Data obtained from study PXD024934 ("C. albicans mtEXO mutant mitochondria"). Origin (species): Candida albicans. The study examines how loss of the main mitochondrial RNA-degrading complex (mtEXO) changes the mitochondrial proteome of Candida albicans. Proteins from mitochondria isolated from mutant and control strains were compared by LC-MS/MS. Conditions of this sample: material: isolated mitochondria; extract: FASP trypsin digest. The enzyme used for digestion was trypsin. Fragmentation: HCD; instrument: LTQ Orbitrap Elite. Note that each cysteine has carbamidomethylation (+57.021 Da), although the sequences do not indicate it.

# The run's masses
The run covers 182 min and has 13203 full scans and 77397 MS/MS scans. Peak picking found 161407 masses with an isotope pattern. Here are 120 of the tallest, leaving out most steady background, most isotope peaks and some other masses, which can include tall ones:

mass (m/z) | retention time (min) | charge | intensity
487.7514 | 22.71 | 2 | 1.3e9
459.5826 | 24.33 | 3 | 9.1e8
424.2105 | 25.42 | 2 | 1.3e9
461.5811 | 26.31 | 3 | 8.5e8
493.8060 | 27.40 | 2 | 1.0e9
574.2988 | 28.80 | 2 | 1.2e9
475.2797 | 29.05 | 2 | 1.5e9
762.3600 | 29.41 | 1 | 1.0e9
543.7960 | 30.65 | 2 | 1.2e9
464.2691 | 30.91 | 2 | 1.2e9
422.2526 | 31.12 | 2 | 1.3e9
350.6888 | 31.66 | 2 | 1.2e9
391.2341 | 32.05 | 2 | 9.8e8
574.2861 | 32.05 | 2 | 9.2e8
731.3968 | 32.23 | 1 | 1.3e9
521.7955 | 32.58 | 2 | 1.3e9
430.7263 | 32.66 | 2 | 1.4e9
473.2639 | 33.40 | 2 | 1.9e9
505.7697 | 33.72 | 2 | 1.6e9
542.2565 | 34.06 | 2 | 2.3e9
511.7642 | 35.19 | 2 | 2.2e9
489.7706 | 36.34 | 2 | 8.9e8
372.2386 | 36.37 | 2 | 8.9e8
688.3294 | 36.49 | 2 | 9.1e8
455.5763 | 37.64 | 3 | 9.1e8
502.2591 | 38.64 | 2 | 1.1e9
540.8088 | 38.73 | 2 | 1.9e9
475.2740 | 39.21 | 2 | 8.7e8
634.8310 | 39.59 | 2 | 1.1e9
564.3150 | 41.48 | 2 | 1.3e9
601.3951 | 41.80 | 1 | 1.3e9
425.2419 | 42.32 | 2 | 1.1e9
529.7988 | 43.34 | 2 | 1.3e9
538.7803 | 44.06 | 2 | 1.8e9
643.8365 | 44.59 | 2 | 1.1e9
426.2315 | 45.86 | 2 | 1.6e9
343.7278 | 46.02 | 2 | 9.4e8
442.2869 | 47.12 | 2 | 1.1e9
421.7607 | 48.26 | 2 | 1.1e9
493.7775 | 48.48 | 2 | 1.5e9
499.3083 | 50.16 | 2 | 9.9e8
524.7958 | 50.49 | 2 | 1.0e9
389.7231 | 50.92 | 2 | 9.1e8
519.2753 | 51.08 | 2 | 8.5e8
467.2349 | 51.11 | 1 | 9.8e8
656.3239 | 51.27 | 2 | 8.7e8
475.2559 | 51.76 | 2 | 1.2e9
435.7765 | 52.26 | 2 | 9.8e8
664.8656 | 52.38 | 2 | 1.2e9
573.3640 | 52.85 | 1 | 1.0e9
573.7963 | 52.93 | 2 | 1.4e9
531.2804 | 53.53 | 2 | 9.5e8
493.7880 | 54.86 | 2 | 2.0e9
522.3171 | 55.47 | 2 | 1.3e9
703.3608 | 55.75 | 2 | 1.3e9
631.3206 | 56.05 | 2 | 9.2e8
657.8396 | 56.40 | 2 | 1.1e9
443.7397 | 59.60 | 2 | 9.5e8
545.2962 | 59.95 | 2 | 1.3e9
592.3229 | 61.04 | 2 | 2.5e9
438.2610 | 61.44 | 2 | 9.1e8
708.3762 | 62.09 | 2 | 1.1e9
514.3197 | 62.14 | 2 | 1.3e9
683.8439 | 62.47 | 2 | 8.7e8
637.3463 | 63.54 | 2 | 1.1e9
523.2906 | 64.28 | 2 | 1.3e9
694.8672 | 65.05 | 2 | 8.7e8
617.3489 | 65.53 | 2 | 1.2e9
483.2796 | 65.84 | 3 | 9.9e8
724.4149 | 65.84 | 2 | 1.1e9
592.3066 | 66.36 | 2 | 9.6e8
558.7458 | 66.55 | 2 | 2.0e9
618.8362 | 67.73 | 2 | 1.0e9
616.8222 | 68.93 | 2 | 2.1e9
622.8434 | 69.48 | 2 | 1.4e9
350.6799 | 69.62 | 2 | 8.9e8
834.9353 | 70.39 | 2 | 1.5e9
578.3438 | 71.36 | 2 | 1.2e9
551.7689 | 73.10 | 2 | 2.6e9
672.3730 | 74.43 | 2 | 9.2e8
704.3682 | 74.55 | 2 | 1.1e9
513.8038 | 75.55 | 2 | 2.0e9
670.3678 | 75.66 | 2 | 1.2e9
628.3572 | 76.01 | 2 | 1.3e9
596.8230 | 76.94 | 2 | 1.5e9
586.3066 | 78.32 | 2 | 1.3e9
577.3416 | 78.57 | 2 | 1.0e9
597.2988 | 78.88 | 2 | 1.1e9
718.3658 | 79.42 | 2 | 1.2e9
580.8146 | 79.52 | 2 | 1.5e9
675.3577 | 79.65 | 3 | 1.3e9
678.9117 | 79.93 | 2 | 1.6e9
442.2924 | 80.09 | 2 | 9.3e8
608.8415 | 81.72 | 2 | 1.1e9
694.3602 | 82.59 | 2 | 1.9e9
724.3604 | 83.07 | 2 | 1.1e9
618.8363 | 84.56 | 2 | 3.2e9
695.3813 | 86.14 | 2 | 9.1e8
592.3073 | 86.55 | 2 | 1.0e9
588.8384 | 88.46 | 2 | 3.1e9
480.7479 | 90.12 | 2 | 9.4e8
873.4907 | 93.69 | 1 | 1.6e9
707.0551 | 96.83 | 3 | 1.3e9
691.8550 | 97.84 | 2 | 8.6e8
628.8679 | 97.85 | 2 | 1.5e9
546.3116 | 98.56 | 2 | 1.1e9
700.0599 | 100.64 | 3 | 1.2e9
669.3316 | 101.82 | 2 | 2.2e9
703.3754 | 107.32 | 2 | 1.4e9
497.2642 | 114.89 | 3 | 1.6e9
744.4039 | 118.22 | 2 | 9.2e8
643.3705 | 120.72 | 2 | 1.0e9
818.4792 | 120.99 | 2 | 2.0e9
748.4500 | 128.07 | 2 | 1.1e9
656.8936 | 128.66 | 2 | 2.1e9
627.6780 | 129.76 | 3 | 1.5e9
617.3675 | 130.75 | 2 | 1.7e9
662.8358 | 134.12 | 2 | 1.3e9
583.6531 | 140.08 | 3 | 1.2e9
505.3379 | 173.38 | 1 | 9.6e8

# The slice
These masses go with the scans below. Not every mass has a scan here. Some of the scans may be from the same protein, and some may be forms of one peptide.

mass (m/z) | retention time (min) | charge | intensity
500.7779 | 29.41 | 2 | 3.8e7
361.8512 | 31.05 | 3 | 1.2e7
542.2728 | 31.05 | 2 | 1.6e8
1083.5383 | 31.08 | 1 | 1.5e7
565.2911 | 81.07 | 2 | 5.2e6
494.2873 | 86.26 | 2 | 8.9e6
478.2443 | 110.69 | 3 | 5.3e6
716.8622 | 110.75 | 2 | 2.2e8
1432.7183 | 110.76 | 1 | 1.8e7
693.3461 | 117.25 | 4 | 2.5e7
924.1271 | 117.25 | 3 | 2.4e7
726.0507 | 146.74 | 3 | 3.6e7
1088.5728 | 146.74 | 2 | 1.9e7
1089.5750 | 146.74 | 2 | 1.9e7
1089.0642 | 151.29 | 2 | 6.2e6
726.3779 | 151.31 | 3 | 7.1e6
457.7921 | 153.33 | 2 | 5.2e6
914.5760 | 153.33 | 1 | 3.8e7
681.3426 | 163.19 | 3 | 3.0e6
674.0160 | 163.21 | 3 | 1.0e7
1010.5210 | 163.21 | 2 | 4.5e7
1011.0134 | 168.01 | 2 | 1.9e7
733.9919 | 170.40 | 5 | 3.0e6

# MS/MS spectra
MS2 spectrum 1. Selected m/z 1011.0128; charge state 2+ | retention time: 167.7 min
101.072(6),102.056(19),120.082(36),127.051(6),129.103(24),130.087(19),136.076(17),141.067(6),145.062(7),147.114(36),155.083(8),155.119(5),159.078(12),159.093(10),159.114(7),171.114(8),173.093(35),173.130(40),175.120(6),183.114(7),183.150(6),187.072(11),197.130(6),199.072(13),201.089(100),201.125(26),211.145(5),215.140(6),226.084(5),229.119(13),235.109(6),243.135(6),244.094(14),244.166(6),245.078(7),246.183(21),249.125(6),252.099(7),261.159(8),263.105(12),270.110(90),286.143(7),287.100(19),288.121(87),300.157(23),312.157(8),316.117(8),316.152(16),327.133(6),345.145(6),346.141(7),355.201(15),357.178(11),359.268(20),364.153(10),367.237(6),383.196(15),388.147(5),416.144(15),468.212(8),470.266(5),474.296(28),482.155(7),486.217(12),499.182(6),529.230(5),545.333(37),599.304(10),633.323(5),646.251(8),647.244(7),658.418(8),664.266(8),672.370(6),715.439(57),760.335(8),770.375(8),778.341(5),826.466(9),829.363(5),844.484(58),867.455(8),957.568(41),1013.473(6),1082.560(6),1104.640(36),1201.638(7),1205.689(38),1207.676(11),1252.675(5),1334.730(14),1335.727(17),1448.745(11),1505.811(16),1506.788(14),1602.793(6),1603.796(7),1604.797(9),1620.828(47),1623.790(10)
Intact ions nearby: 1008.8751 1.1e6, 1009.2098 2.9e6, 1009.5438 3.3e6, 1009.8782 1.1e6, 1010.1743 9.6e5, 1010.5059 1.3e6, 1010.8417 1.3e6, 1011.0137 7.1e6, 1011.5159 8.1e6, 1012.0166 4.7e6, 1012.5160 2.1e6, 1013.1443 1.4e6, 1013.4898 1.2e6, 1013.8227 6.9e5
Fragment matches: 201.089 is b2+; 270.110 is b3-H2O+; 288.121 is b3+; 844.484 is y8+; 715.439 is y7+; 1620.828 is y15+; 957.568 is y9+; 173.130 is int(SL-CO); 1205.689 is y11+; 545.333 is y5+; 1104.640 is y10+; 147.114 is y1+; 120.082 is immonium F; 173.093 is a2+; 474.296 is y4+; 201.125 is int(SL); 129.103 is y1-H2O+; 300.157 is int(IEG); 246.183 is y2+; 359.268 is y3+; 130.087 is y1-NH3+; 287.100 is int(N(+0.98)GN); 102.056 is immonium E; 1335.727 is y12+ 13C; 316.152 is int(SLN(+0.98)); 416.144 is int(N(+0.98)GNE); 383.196 is b4-H2O+; 1334.730 is y12+; 244.094 is int(NE); 229.119 is int(LN(+0.98)); 159.078 is int(EG-CO); 357.178 is int(GLAD); 187.072 is int(EG); 1604.797 is y15-NH3+ 13C; 826.466 is y8-H2O+; 171.114 is int(GL); 867.455 is y16++; 658.418 is y6+; 183.114 is int(SL-H2O); 286.143 is int(LN(+0.98)G); 1603.796 is y15-NH3+; 327.133 is int(NET-H2O); 215.140 is int(IE-CO); 243.135 is int(IE); 249.125 is int(TF); 345.145 is int(NET); 226.084 is int(NE-H2O)
Ranking:
#1 AESLN(+0.98)GNETFIEGLADLVK - 75%
#2 AESLNGN(+0.98)ETFIEGLADLVK - 20%
Source protein: Ferrochelatase (HEM15, Q59U72)

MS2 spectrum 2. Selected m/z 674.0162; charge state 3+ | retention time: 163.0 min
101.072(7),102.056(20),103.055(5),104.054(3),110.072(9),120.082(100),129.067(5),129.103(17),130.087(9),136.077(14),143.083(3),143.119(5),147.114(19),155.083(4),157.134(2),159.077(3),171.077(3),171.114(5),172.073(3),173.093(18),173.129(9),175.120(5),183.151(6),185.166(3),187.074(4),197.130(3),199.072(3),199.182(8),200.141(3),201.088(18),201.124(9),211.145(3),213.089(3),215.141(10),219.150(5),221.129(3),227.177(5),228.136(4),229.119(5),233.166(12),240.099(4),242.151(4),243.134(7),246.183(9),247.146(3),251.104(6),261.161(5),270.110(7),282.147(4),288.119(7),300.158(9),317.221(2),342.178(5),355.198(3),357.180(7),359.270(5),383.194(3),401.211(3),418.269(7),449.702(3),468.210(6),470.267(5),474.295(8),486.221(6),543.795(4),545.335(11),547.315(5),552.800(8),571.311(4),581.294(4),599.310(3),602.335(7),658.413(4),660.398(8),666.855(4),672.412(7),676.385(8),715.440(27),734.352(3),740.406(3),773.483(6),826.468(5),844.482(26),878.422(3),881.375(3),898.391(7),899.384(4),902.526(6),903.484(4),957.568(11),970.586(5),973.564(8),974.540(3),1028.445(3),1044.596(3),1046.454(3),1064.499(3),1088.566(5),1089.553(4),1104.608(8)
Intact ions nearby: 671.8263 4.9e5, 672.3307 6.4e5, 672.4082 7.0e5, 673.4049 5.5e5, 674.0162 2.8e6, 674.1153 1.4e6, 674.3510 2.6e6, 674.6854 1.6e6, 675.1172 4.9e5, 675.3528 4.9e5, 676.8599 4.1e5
Fragment matches: 120.082 is immonium F; 715.440 is y7+; 844.482 is y8+; 102.056 is immonium E; 147.114 is y1+; 201.088 is b2+; 173.093 is a2+; 129.103 is y1-H2O+; 233.166 is int(FI-CO); 545.335 is y5+; 957.568 is y9+; 215.141 is int(IE-CO); 130.087 is y1-NH3+; 201.124 is int(SL); 300.158 is int(IEG); 246.183 is y2+; 173.129 is int(SL-CO); 474.295 is y4+; 357.180 is int(GLAD); 270.110 is b3-H2O+; 288.119 is b3+; 898.391 is b9-H2O+; 243.134 is int(IE); 143.119 is int(GL-CO); 826.468 is y8-H2O+; 171.114 is int(GL); 261.161 is int(FI); 359.270 is y3+; 229.119 is int(DL); 187.074 is int(EG); 282.147 is int(IEG-H2O); 228.136 is int(LN); 899.384 is b9-NH3+; 242.151 is int(GLA); 658.413 is y6+; 1046.454 is b10-NH3+; 159.077 is int(EG-CO); 172.073 is int(NG); 383.194 is b4-H2O+; 200.141 is int(LN-CO)
Ranking:
#1 AESLNGNETFIEGLADLVK - 99%
Source protein: Ferrochelatase (HEM15, Q59U72)
Likely also present: KPIHAEPPSFVEQSTAAEILETGIK (4+), giving 317.221 is y3+; 418.269 is y4+; 547.315 is y5+; 660.398 is y6+; 676.385 is b6+; 773.483 is y7+; 902.526 is y8+; 973.564 is y9+; 1044.596 is y10+

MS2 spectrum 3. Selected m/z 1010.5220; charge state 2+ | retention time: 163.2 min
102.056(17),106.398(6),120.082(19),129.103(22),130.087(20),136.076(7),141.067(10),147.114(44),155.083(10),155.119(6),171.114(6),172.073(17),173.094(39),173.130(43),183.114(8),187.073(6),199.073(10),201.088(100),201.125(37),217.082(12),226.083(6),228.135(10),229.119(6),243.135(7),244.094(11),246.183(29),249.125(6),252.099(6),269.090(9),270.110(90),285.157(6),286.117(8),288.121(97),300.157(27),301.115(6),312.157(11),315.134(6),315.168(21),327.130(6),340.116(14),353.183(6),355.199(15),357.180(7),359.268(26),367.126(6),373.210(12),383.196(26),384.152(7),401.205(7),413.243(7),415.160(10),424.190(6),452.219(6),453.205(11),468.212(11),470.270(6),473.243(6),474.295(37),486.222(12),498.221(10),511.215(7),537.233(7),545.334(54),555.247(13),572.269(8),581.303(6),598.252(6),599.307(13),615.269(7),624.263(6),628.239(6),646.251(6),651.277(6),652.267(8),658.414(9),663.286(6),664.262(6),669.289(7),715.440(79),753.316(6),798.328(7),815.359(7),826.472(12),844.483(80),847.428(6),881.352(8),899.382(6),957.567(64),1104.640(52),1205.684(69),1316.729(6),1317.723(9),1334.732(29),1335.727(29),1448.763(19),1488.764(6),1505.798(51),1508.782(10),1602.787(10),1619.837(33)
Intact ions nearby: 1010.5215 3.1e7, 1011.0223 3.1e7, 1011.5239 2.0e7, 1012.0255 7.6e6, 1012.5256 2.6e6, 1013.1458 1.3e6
Same neutral mass as scan 2, at another charge and at about the same time. Shared peaks include that scan's y2+, y3+, y4+, y5+, y6+, y7+, y8+ and y9+.
Fragment matches: 201.088 is b2+; 288.121 is b3+; 270.110 is b3-H2O+; 844.483 is y8+; 715.440 is y7+; 1205.684 is y11+; 957.567 is y9+; 545.334 is y5+; 1104.640 is y10+; 1505.798 is y14+; 147.114 is y1+; 173.130 is int(SL-CO); 173.094 is a2+; 201.125 is int(SL); 474.295 is y4+; 1619.837 is y15+; 1334.732 is y12+; 1335.727 is y12+ 13C; 246.183 is y2+; 300.157 is int(IEG); 359.268 is y3+; 383.196 is b4-H2O+; 129.103 is y1-H2O+; 315.168 is int(SLN); 130.087 is y1-NH3+; 120.082 is immonium F; 1448.763 is y13+; 172.073 is int(NG); 102.056 is immonium E; 555.247 is b6-NH3+; 826.472 is y8-H2O+; 217.082 is int(ES); 373.210 is a4+; 244.094 is int(NE); 415.160 is int(NGNE); 498.221 is b5-NH3+; 228.135 is int(LN); 199.073 is int(ES-H2O); 658.414 is y6+; 1317.723 is y12-H2O+ 13C; 286.117 is int(NGN); 572.269 is b6+; 183.114 is int(SL-H2O); 815.359 is b8+; 798.328 is b8-NH3+; 669.289 is b7-NH3+; 243.135 is int(IE); 413.243 is int(IEGL); 401.205 is b4+; 357.180 is int(GLAD); 249.125 is int(TF); 285.157 is int(LNG); 899.382 is b9-NH3+; 171.114 is int(GL); 1316.729 is y12-H2O+; 229.119 is int(DL); 1488.764 is y14-NH3+; 187.073 is int(EG); 301.115 is int(GNE); 226.083 is int(NE-H2O)
Ranking:
#1 AESLNGNETFIEGLADLVK - 99%
Source protein: Ferrochelatase (HEM15, Q59U72)

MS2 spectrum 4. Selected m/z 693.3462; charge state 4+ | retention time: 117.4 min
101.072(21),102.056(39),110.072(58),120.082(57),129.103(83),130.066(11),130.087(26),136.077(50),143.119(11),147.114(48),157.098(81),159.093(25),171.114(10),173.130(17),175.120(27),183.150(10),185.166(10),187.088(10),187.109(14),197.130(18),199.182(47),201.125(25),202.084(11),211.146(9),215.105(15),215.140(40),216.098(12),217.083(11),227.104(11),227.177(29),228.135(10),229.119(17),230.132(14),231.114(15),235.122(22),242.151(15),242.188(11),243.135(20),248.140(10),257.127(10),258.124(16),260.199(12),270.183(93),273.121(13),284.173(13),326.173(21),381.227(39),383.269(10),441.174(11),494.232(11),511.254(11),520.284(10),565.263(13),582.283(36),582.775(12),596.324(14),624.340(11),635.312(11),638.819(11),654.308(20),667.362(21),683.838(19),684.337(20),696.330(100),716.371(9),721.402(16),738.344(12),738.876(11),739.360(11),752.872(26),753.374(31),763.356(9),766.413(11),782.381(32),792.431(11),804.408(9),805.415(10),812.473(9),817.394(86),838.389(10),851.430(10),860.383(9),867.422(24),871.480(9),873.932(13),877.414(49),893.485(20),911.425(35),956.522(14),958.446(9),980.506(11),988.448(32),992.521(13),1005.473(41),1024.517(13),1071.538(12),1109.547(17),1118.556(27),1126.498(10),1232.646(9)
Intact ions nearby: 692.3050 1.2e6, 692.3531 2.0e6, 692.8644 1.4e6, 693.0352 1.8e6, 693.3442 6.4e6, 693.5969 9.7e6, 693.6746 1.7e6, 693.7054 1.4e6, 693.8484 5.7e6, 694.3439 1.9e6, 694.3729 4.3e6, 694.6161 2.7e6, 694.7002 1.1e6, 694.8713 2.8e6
Fragment matches: 696.330 is b12++; 817.394 is b14++; 129.103 is y1-H2O+; 110.072 is immonium H; 147.114 is y1+; 381.227 is y3+; 102.056 is immonium E; 582.283 is b10++; 911.425 is y8+; 782.381 is y7+; 753.374 is b13++ 13C; 752.872 is b13++; 130.087 is y1-NH3+; 667.362 is y6+; 596.324 is y5+; 873.932 is b15++; 1024.517 is y9+; 284.173 is y2+; 738.876 is y13-H2O++; 441.174 is b4+; 638.819 is b11++; 739.360 is y13-NH3++; 248.140 is y4++; 804.408 is y14++
Ranking:
#1 TSDHIETLHELDIEILEDATNPHK - 99%
Source protein: Ferrochelatase (HEM15, Q59U72)

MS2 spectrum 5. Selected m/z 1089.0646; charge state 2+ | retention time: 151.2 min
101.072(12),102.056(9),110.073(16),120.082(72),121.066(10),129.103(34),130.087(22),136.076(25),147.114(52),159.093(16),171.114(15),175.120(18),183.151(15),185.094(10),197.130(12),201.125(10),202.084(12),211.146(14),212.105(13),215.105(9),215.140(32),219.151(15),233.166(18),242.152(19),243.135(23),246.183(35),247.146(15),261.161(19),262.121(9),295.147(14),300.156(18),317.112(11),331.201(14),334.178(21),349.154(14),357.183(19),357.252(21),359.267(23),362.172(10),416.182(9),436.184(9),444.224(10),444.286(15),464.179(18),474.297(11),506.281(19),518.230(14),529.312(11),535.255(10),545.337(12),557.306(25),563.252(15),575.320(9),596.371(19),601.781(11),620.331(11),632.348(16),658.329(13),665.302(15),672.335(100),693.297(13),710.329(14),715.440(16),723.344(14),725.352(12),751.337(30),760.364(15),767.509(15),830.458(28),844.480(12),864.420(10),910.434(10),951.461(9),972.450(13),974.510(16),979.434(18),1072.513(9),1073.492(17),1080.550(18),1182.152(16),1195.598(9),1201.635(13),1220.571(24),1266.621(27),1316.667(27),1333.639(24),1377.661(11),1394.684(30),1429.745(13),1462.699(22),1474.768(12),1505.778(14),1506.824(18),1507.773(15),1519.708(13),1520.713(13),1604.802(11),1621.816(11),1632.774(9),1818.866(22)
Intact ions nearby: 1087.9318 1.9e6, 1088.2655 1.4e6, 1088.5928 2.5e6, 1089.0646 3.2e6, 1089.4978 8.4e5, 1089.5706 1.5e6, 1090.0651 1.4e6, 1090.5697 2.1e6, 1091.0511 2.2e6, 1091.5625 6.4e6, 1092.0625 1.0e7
Relative to scan 3, the neutral mass is about 157.09 Da heavier. Shared peaks include that scan's y1+, y2+, y3+, y4+, y5+, y7+, y8+ and y14+. Shifted by that mass: scan 3's b8+ to 972.450 (b9+ here).
Fragment matches: 672.335 is b6+; 120.082 is immonium F; 147.114 is y1+; 246.183 is y2+; 129.103 is y1-H2O+; 557.306 is b5+; 1220.571 is b11+; 1333.639 is b12+; 359.267 is y3+; 1818.866 is b17+; 1462.699 is b13+; 130.087 is y1-NH3+; 242.152 is int(GLA); 357.183 is b3+; 300.156 is int(IEG); 1080.550 is parent-NH3++; 1073.492 is b10+; 715.440 is y7+; 760.364 is b14++; 1505.778 is y14+; 723.344 is b13-NH3++; 972.450 is b9+; 1520.713 is b14+ 13C; 658.329 is b12-H2O++; 1519.708 is b14+; 844.480 is y8+; 545.337 is y5+; 474.297 is y4+; 529.312 is a5+; 1604.802 is a15+; 601.781 is b11-H2O++; 444.224 is b4+; 1632.774 is b15+; 102.056 is immonium E
Ranking:
#1 RAESLN(+0.98)GNETFIEGLADLVK - 99%
Source protein: Ferrochelatase (HEM15, Q59U72)

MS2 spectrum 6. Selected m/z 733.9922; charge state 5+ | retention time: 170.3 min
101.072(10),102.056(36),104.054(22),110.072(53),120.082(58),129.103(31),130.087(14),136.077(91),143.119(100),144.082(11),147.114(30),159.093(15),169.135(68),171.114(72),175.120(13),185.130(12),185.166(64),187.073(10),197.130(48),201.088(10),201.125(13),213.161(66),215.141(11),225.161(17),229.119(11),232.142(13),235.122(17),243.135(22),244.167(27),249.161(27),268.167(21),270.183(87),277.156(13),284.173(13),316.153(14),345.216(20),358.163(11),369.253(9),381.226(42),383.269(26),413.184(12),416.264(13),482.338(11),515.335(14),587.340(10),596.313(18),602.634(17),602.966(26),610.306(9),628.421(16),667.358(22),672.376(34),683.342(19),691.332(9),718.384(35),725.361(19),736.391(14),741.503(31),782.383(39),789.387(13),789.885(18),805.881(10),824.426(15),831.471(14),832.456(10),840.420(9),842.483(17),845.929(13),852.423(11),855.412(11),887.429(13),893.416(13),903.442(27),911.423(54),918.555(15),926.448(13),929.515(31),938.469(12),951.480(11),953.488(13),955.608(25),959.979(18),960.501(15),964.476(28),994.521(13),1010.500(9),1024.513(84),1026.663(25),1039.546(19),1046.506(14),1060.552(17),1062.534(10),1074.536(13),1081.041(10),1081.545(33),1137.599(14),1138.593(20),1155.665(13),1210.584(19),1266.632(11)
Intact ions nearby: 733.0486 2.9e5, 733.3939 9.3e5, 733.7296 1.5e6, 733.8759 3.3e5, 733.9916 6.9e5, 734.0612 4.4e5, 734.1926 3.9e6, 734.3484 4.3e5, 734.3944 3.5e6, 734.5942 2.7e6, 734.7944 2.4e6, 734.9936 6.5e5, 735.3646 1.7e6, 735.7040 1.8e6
Relative to scan 4, this peptide measures about 895.57 Da heavier. Recurring here: scan 4's y1+, y2+, y3+, y5+, y6+, y7+, y8+ and y9+.
Fragment matches: 143.119 is a2+; 270.183 is b3+; 1024.513 is y9+; 171.114 is b2+; 120.082 is immonium F; 911.423 is y8+; 110.072 is immonium H; 381.226 is y3+; 782.383 is y7+; 102.056 is immonium E; 129.103 is y1-H2O+; 147.114 is y1+; 383.269 is b4+; 667.358 is y6+; 268.167 is int(PVA); 596.313 is y5+; 1137.599 is y10+; 130.087 is y1-NH3+; 284.173 is y2+; 893.416 is y8-H2O+; 1266.632 is y11+; 482.338 is b5+; 358.163 is int(ELD)
Ranking:
#1 GIVLVPVAFTSDHIETLHELDIEILEDATNPHK - 90%
Source protein: Ferrochelatase (HEM15, Q59U72)

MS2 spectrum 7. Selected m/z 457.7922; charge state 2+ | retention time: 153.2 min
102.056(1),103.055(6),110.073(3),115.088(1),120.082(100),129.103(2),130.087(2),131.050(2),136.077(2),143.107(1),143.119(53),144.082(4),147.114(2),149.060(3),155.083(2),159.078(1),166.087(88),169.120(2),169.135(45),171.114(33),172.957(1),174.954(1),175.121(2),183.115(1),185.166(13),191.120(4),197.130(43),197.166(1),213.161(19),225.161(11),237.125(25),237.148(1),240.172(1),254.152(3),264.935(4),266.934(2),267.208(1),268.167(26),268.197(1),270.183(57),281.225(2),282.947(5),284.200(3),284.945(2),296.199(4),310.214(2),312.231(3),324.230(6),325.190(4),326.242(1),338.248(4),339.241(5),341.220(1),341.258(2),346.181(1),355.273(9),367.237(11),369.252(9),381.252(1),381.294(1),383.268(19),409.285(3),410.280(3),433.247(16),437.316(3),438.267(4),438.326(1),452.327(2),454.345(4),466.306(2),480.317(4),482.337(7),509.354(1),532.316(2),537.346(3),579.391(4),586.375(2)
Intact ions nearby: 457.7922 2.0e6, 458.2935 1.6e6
Compared with scan 6, the neutral mass is about 2751.35 Da lighter. The peaks in common include scan 6's b2+, b3+, b4+ and b5+.
Fragment matches: 120.082 is immonium F; 166.087 is y1+; 270.183 is b3+; 143.119 is a2+; 169.135 is int(VP-CO); 197.130 is int(VP); 171.114 is b2+; 268.167 is int(PVA); 237.125 is y2+; 383.268 is b4+; 213.161 is int(IV); 433.247 is y4+; 185.166 is int(IV-CO); 367.237 is int(VPVA); 355.273 is a4+; 482.337 is b5+; 454.345 is a5+; 296.199 is int(VPV); 579.391 is b6+; 409.285 is int(VLVP); 312.231 is int(VLV); 310.214 is int(LVP); 532.316 is y5+
Ranking:
#1 GIVLVPVAF - 99%
Source protein: Ferrochelatase (HEM15, Q59U72)

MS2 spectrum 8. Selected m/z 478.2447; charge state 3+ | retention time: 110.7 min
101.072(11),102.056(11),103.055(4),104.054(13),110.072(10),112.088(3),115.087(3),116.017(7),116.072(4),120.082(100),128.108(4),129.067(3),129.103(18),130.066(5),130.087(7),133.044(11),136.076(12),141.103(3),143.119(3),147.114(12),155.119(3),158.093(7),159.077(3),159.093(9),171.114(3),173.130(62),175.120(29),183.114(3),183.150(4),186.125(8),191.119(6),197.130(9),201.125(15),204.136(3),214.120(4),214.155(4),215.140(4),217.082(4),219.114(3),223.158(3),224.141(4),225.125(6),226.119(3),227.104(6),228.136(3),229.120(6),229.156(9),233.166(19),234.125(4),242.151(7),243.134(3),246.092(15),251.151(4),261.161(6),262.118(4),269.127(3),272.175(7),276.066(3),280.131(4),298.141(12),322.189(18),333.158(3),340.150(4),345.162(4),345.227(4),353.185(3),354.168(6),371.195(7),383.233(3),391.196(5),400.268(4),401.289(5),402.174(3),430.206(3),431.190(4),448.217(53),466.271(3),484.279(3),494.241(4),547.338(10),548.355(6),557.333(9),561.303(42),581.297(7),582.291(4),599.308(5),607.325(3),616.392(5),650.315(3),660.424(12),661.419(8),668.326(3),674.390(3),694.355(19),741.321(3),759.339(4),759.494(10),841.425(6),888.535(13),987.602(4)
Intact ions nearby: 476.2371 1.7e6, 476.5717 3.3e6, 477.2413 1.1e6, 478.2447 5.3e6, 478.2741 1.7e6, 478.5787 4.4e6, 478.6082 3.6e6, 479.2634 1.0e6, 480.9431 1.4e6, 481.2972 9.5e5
Fragment matches: 448.217 is y4+; 561.303 is y5+; 175.120 is y1+; 133.044 is immonium C(cam); 102.056 is immonium E; 101.072 is a1+; 158.093 is y1-NH3+; 242.151 is b2+; 581.297 is b5-H2O+; 371.195 is b3+; 225.125 is b2-NH3+; 354.168 is b3-NH3+; 391.196 is y3+; 599.308 is b5+; 214.155 is a2+; 431.190 is y4-NH3+; 759.339 is b6+; 224.141 is b2-H2O+; 674.390 is y6+; 430.206 is y4-H2O+; 484.279 is b4+; 353.185 is b3-H2O+; 112.088 is immonium R-NH3; 466.271 is b4-H2O+; 741.321 is b6-H2O+
Ranking:
#1 QLELDCILGSER - 99%
Source protein: Ferrochelatase (HEM15, Q59U72)
Likely also present: SIMNVEVLFKPR (3+), giving 201.125 is b2+; 272.175 is y2+; 400.268 is y3+; 547.338 is y4+; 660.424 is y5+; 759.494 is y6+; 888.535 is y7+; 987.602 is y8+

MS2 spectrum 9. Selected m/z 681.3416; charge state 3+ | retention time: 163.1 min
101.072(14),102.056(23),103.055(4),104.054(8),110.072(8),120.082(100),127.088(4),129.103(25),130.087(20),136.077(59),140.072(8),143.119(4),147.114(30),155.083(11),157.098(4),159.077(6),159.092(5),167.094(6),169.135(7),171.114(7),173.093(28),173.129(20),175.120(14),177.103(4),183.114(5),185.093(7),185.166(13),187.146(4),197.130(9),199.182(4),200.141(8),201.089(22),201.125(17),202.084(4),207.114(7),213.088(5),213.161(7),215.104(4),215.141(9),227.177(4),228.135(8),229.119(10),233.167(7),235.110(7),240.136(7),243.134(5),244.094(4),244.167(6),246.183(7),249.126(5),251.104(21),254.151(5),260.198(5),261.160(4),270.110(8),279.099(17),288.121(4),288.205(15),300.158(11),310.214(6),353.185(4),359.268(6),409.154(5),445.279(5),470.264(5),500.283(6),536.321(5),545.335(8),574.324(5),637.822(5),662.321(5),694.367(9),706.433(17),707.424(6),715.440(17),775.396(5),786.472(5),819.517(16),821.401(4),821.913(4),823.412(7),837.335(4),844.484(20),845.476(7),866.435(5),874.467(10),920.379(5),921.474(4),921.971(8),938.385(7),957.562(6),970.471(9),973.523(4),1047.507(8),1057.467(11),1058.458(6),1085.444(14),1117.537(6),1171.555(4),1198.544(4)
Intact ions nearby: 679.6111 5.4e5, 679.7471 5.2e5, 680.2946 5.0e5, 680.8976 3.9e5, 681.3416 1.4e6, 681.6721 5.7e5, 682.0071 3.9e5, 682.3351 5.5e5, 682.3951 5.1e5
Against scan 3, this peptide measures about 21.97 Da heavier. The peaks in common include that scan's b3+, y1+, y2+, y3+, y5+, y7+, y8+ and y9+. Shifted by that mass: that scan's b8+ to 837.335.
Fragment matches: 120.082 is immonium F; 147.114 is y1+; 173.093 is a2+; 129.103 is y1-H2O+; 102.056 is immonium E; 201.089 is b2+; 844.484 is y8+; 130.087 is y1-NH3+; 715.440 is y7+; 300.158 is int(IEG); 921.971 is y17++ 13C; 545.335 is y5+; 270.110 is b3-H2O+; 246.183 is y2+; 938.385 is b9+; 359.268 is y3+; 957.562 is y9+; 920.379 is b9-H2O+; 921.474 is y17++; 837.335 is b8+; 1198.544 is b11+; 288.121 is b3+
Ranking:
#1 AESLNGNETFIEGLADLVK and a sodium ion in place of a proton (+21.982 Da), position not fixed by the fragments - 90%
Source protein: Ferrochelatase (HEM15, Q59U72)

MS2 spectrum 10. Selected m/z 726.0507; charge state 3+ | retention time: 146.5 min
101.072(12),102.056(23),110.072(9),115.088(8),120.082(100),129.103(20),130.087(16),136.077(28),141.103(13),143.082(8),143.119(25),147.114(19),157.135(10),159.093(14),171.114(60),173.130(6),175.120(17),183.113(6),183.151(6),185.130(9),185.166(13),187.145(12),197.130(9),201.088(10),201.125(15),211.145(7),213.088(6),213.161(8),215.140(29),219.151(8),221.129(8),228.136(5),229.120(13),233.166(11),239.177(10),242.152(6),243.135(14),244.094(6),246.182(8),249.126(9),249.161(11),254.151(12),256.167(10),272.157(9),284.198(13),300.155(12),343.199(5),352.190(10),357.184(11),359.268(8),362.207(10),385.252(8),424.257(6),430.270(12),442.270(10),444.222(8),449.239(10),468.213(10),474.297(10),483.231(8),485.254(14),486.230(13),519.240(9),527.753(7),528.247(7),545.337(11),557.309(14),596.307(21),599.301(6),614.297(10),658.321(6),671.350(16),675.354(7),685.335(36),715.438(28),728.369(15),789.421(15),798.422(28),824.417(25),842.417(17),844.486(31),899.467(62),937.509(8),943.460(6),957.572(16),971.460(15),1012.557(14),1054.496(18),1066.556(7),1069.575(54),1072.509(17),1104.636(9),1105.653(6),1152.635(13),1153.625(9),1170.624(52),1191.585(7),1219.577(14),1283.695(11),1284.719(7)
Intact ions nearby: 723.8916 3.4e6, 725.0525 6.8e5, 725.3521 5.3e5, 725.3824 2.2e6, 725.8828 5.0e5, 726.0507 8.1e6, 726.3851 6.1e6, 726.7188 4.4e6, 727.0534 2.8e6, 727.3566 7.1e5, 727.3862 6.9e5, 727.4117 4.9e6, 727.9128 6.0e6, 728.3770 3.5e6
Against scan 5, the neutral mass is about 0.98 Da lighter. Shared peaks include that scan's b5+, y1+, y2+, y3+, y4+, y5+, y7+ and y8+. Shifted by that mass: scan 5's b6+ to 671.350, b9+ to 971.460, b10+ to 1072.509, b11+ to 1219.577.
Fragment matches: 120.082 is immonium F; 844.486 is y8+; 715.438 is y7+; 824.417 is b8-H2O+; 102.056 is immonium E; 129.103 is y1-H2O+; 147.114 is y1+; 1054.496 is b10-H2O+; 842.417 is b8+; 1072.509 is b10+; 957.572 is y9+; 671.350 is b6+; 130.087 is y1-NH3+; 728.369 is b7+; 971.460 is b9+; 557.309 is b5+; 1219.577 is b11+; 486.230 is b9++; 300.155 is int(IEG); 545.337 is y5+; 474.297 is y4+; 362.207 is int(TFI); 1104.636 is y10+; 359.268 is y3+; 246.182 is y2+; 444.222 is b4+; 1191.585 is a11+; 528.247 is b10-NH3++; 527.753 is b10-H2O++; 242.152 is int(GLA); 943.460 is a9+; 658.321 is b12-NH3++
Ranking:
#1 RAESLNGNETFIEGLADLVK - 99%
Source protein: Ferrochelatase (HEM15, Q59U72)

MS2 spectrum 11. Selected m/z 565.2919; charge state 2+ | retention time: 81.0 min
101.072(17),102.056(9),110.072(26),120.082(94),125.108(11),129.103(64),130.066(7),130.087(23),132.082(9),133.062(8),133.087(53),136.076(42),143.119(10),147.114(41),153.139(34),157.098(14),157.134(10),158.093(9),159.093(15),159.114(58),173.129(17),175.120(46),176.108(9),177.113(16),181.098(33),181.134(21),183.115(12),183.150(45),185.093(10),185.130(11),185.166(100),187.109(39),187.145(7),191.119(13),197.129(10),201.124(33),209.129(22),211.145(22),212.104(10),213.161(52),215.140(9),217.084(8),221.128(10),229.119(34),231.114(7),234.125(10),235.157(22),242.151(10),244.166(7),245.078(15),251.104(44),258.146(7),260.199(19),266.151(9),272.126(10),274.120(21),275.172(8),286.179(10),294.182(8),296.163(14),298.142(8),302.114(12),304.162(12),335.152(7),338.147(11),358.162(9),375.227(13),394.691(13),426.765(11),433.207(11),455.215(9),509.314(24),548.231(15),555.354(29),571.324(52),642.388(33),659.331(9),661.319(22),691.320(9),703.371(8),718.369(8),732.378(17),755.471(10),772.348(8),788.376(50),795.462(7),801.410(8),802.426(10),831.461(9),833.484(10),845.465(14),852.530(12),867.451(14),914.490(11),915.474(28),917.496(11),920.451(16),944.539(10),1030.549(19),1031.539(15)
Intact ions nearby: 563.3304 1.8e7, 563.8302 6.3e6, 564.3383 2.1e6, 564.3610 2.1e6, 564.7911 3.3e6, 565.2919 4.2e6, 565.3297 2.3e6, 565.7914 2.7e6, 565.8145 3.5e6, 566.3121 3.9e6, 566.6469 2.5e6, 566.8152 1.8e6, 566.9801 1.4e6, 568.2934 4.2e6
Fragment matches: 788.376 is y6+; 175.120 is y1+; 229.119 is b2+; 201.124 is a2+; 394.691 is y6++; 102.056 is immonium E; 158.093 is y1-NH3+; 691.320 is y5+; 335.152 is y2+
Ranking:
#1 IDIPNLECR - 90%
Source protein: phosphoinositide 5-phosphatase (INP52, A0A1D8PQN8)

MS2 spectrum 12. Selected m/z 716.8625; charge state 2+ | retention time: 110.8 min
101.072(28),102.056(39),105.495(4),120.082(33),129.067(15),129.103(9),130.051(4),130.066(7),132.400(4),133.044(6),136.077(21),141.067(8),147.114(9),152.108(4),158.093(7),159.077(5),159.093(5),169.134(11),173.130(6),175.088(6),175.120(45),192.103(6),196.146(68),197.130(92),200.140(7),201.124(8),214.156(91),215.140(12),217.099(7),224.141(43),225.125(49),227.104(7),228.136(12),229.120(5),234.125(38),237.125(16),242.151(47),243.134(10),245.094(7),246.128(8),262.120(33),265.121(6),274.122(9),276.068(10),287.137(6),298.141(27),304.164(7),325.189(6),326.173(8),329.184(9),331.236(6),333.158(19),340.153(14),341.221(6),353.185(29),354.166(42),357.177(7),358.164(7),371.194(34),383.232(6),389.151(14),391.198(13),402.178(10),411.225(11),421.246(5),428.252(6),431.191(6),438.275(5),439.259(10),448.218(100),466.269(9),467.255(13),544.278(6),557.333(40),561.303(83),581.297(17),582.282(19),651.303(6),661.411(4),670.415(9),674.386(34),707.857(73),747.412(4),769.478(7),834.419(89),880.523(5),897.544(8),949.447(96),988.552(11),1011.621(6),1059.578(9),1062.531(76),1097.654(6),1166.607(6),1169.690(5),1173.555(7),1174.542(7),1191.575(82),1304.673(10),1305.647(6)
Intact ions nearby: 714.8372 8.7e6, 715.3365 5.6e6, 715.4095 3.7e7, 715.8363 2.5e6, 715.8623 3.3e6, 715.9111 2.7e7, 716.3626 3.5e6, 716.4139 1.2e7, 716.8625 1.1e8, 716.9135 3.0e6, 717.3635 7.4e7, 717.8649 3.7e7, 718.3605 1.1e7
The same neutral mass as scan 8, at another charge and at about the same time. The peaks in common include scan 8's b2+, b3+, y1+, y3+, y4+, y5+ and y6+.
Fragment matches: 448.218 is y4+; 949.447 is y8+; 214.156 is a2+; 834.419 is y7+; 561.303 is y5+; 1191.575 is y10+; 1062.531 is y9+; 707.857 is parent-H2O++; 225.125 is b2-NH3+; 242.151 is b2+; 175.120 is y1+; 224.141 is b2-H2O+; 354.166 is b3-NH3+; 102.056 is immonium E; 674.386 is y6+; 371.194 is b3+; 353.185 is b3-H2O+; 101.072 is a1+; 582.282 is b5-NH3+; 581.297 is b5-H2O+; 340.153 is int(ELD-H2O); 389.151 is int(LDC); 467.255 is b4-NH3+; 391.198 is y3+; 215.140 is int(LE-CO); 243.134 is int(LE); 276.068 is int(DC); 466.269 is b4-H2O+; 329.184 is y6-NH3++; 274.122 is int(CI); 246.128 is int(CI-CO); 201.124 is int(LD-CO); 304.164 is y2+; 158.093 is y1-NH3+; 1173.555 is y10-H2O+; 358.164 is int(ELD); 1174.542 is y10-NH3+; 544.278 is y5-NH3+; 133.044 is immonium C(cam); 431.191 is y4-NH3+; 287.137 is y2-NH3+; 229.120 is int(LD)
Ranking:
#1 QLELDCILGSER - 99%
Source protein: Ferrochelatase (HEM15, Q59U72)

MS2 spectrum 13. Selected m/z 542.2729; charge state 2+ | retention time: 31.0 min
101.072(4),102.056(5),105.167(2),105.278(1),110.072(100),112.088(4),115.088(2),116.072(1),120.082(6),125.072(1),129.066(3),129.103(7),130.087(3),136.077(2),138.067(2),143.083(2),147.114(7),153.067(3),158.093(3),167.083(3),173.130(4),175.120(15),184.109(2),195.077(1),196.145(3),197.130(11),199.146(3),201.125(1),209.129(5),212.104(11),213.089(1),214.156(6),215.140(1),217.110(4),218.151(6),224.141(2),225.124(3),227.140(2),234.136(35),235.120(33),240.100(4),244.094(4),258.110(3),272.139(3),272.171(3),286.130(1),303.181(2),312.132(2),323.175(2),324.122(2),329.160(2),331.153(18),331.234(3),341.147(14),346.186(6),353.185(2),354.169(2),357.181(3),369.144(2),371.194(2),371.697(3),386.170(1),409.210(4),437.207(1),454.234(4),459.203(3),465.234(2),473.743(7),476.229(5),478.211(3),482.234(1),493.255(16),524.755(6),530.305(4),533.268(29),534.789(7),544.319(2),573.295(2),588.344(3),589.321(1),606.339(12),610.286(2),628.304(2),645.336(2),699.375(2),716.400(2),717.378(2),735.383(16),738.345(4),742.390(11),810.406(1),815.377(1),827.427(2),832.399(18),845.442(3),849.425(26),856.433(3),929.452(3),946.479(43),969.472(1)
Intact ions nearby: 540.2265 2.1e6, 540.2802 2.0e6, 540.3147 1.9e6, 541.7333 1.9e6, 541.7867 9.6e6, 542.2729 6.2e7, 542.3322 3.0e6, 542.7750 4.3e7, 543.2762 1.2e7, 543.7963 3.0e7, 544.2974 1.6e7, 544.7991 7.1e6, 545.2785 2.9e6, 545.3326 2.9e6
Fragment matches: 110.072 is immonium H; 946.479 is y8+; 235.120 is b2+; 533.268 is parent-H2O++; 849.425 is y7+; 331.153 is b3-H2O+; 832.399 is y7-NH3+; 735.383 is y6+; 493.255 is y4+; 175.120 is y1+; 341.147 is int(PNE); 606.339 is y5+; 212.104 is int(PN); 473.743 is y8++; 346.186 is y3+; 120.082 is immonium F; 476.229 is y4-NH3+; 102.056 is immonium E; 112.088 is immonium R-NH3; 244.094 is int(NE); 217.110 is b2-H2O+; 454.234 is int(PNEI); 272.139 is y2-NH3+; 158.093 is y1-NH3+; 929.452 is y8-NH3+; 478.211 is b4+; 357.181 is int(NEI); 329.160 is y3-NH3+; 184.109 is int(PN-CO); 465.234 is y8-NH3++; 717.378 is y6-H2O+
Ranking:
#1 HPNEIFGNR - 99%
Source protein: Ferrochelatase (HEM15, Q59U72)

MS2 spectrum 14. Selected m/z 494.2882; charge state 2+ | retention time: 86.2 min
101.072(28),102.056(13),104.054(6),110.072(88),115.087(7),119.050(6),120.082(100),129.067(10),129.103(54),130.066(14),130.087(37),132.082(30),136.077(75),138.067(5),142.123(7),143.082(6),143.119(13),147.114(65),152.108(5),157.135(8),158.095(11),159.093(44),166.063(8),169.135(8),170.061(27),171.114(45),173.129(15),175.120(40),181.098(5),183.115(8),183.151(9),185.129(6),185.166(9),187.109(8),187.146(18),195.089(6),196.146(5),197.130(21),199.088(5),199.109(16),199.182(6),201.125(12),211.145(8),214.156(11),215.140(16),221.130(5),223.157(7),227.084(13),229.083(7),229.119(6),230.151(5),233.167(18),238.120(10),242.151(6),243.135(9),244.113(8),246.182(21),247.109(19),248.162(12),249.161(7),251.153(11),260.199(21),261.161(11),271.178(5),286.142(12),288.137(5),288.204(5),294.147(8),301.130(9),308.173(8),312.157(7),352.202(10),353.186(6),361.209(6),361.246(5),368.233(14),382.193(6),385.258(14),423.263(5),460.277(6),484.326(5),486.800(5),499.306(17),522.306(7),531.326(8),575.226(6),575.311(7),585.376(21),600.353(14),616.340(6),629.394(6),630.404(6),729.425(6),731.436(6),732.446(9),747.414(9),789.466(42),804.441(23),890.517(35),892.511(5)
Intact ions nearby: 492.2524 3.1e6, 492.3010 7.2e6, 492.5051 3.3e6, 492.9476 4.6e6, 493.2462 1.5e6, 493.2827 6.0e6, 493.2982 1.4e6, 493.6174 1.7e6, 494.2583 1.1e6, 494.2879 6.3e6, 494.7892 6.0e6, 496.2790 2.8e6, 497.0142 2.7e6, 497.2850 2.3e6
Fragment matches: no assignments
Ranking: not identified

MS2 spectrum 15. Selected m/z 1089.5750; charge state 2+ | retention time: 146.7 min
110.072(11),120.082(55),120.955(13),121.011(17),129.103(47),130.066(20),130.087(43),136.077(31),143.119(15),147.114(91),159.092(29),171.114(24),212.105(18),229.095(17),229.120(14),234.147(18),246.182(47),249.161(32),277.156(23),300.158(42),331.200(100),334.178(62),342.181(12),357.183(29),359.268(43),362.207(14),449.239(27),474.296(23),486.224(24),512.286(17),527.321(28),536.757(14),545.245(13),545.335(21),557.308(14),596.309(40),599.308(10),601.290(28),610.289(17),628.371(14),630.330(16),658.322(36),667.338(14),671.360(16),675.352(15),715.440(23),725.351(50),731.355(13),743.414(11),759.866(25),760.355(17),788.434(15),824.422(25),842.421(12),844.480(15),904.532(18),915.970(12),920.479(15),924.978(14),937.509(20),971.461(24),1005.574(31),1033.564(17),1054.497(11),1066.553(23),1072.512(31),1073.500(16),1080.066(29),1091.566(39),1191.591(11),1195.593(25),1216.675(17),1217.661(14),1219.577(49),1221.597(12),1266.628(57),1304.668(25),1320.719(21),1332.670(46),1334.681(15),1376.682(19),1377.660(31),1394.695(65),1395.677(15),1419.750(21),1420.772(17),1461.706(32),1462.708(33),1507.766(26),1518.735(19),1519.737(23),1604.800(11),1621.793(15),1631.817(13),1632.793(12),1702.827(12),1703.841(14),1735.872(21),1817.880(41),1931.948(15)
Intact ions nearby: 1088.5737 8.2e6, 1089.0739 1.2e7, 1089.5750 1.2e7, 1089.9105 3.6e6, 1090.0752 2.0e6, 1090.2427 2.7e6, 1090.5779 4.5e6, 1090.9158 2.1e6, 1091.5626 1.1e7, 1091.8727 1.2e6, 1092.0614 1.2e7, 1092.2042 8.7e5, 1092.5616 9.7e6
Fragment matches: 147.114 is y1+; 120.082 is immonium F; 1219.577 is b11+; 129.103 is y1-H2O+; 246.182 is y2+; 1332.670 is b12+; 130.087 is y1-NH3+; 359.268 is y3+; 300.158 is int(IEG); 1817.880 is b17+; 658.322 is b12-NH3++; 1462.708 is b13+ 13C; 1461.706 is b13+; 1072.512 is b10+; 1080.066 is parent-NH3++; 601.290 is b11-H2O++; 527.321 is y5-H2O+; 759.866 is b14++; 1304.668 is a12+; 971.461 is b9+; 715.440 is y7+; 1519.737 is b14+ 13C; 474.296 is y4+; 545.335 is y5+; 1518.735 is b14+; 610.289 is b11++; 671.360 is b6+; 1931.948 is y18-NH3+; 844.480 is y8+; 557.308 is b5+; 536.757 is b10++; 731.355 is b13++; 1631.817 is b15+; 842.421 is b8+; 1054.497 is b10-H2O+; 1191.591 is a11+
Ranking:
#1 RAESLNGNETFIEGLADLVK selected as M+2 - 99%
Source protein: Ferrochelatase (HEM15, Q59U72)

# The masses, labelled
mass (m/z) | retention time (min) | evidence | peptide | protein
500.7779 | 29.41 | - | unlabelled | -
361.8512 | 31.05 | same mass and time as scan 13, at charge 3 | HPNEIFGNR | HEM15
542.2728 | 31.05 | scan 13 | HPNEIFGNR | HEM15
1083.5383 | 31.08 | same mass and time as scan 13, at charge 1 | HPNEIFGNR | HEM15
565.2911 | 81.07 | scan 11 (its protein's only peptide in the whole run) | IDIPNLECR | INP52 (rests on one peptide)
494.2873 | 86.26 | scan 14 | unlabelled | -
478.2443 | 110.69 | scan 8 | QLELDCILGSER | HEM15
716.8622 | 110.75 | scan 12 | QLELDCILGSER | HEM15
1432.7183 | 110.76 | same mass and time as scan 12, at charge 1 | QLELDCILGSER | HEM15
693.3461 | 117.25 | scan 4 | TSDHIETLHELDIEILEDATNPHK | HEM15
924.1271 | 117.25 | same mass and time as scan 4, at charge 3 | TSDHIETLHELDIEILEDATNPHK | HEM15
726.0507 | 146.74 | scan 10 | RAESLNGNETFIEGLADLVK | HEM15
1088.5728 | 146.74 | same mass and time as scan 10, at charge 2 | RAESLNGNETFIEGLADLVK | HEM15
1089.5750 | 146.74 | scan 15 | RAESLNGNETFIEGLADLVK selected as M+2 | HEM15
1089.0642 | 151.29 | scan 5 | RAESLN(+0.98)GNETFIEGLADLVK | HEM15
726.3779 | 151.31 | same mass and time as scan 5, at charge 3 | RAESLN(+0.98)GNETFIEGLADLVK | HEM15
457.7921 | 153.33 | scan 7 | GIVLVPVAF | HEM15
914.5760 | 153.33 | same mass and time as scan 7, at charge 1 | GIVLVPVAF | HEM15
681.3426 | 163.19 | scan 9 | AESLNGNETFIEGLADLVK with a sodium ion in place of a proton (+21.982 Da) (unlocalised) | HEM15
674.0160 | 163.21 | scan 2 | AESLNGNETFIEGLADLVK | HEM15
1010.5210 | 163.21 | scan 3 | AESLNGNETFIEGLADLVK | HEM15
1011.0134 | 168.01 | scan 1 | AESLN(+0.98)GNETFIEGLADLVK (site uncertain) | HEM15
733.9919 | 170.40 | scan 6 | GIVLVPVAFTSDHIETLHELDIEILEDATNPHK | HEM15

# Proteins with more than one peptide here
- Scans 1, 2, 3, 4, 5, 6, 7, 8, 9, 10, 12, 13 and 15: 7 peptides of Ferrochelatase (HEM15, Q59U72). These scans cover residues 292-324, 327-346, 358-369 and 376-384 of its 386 residues.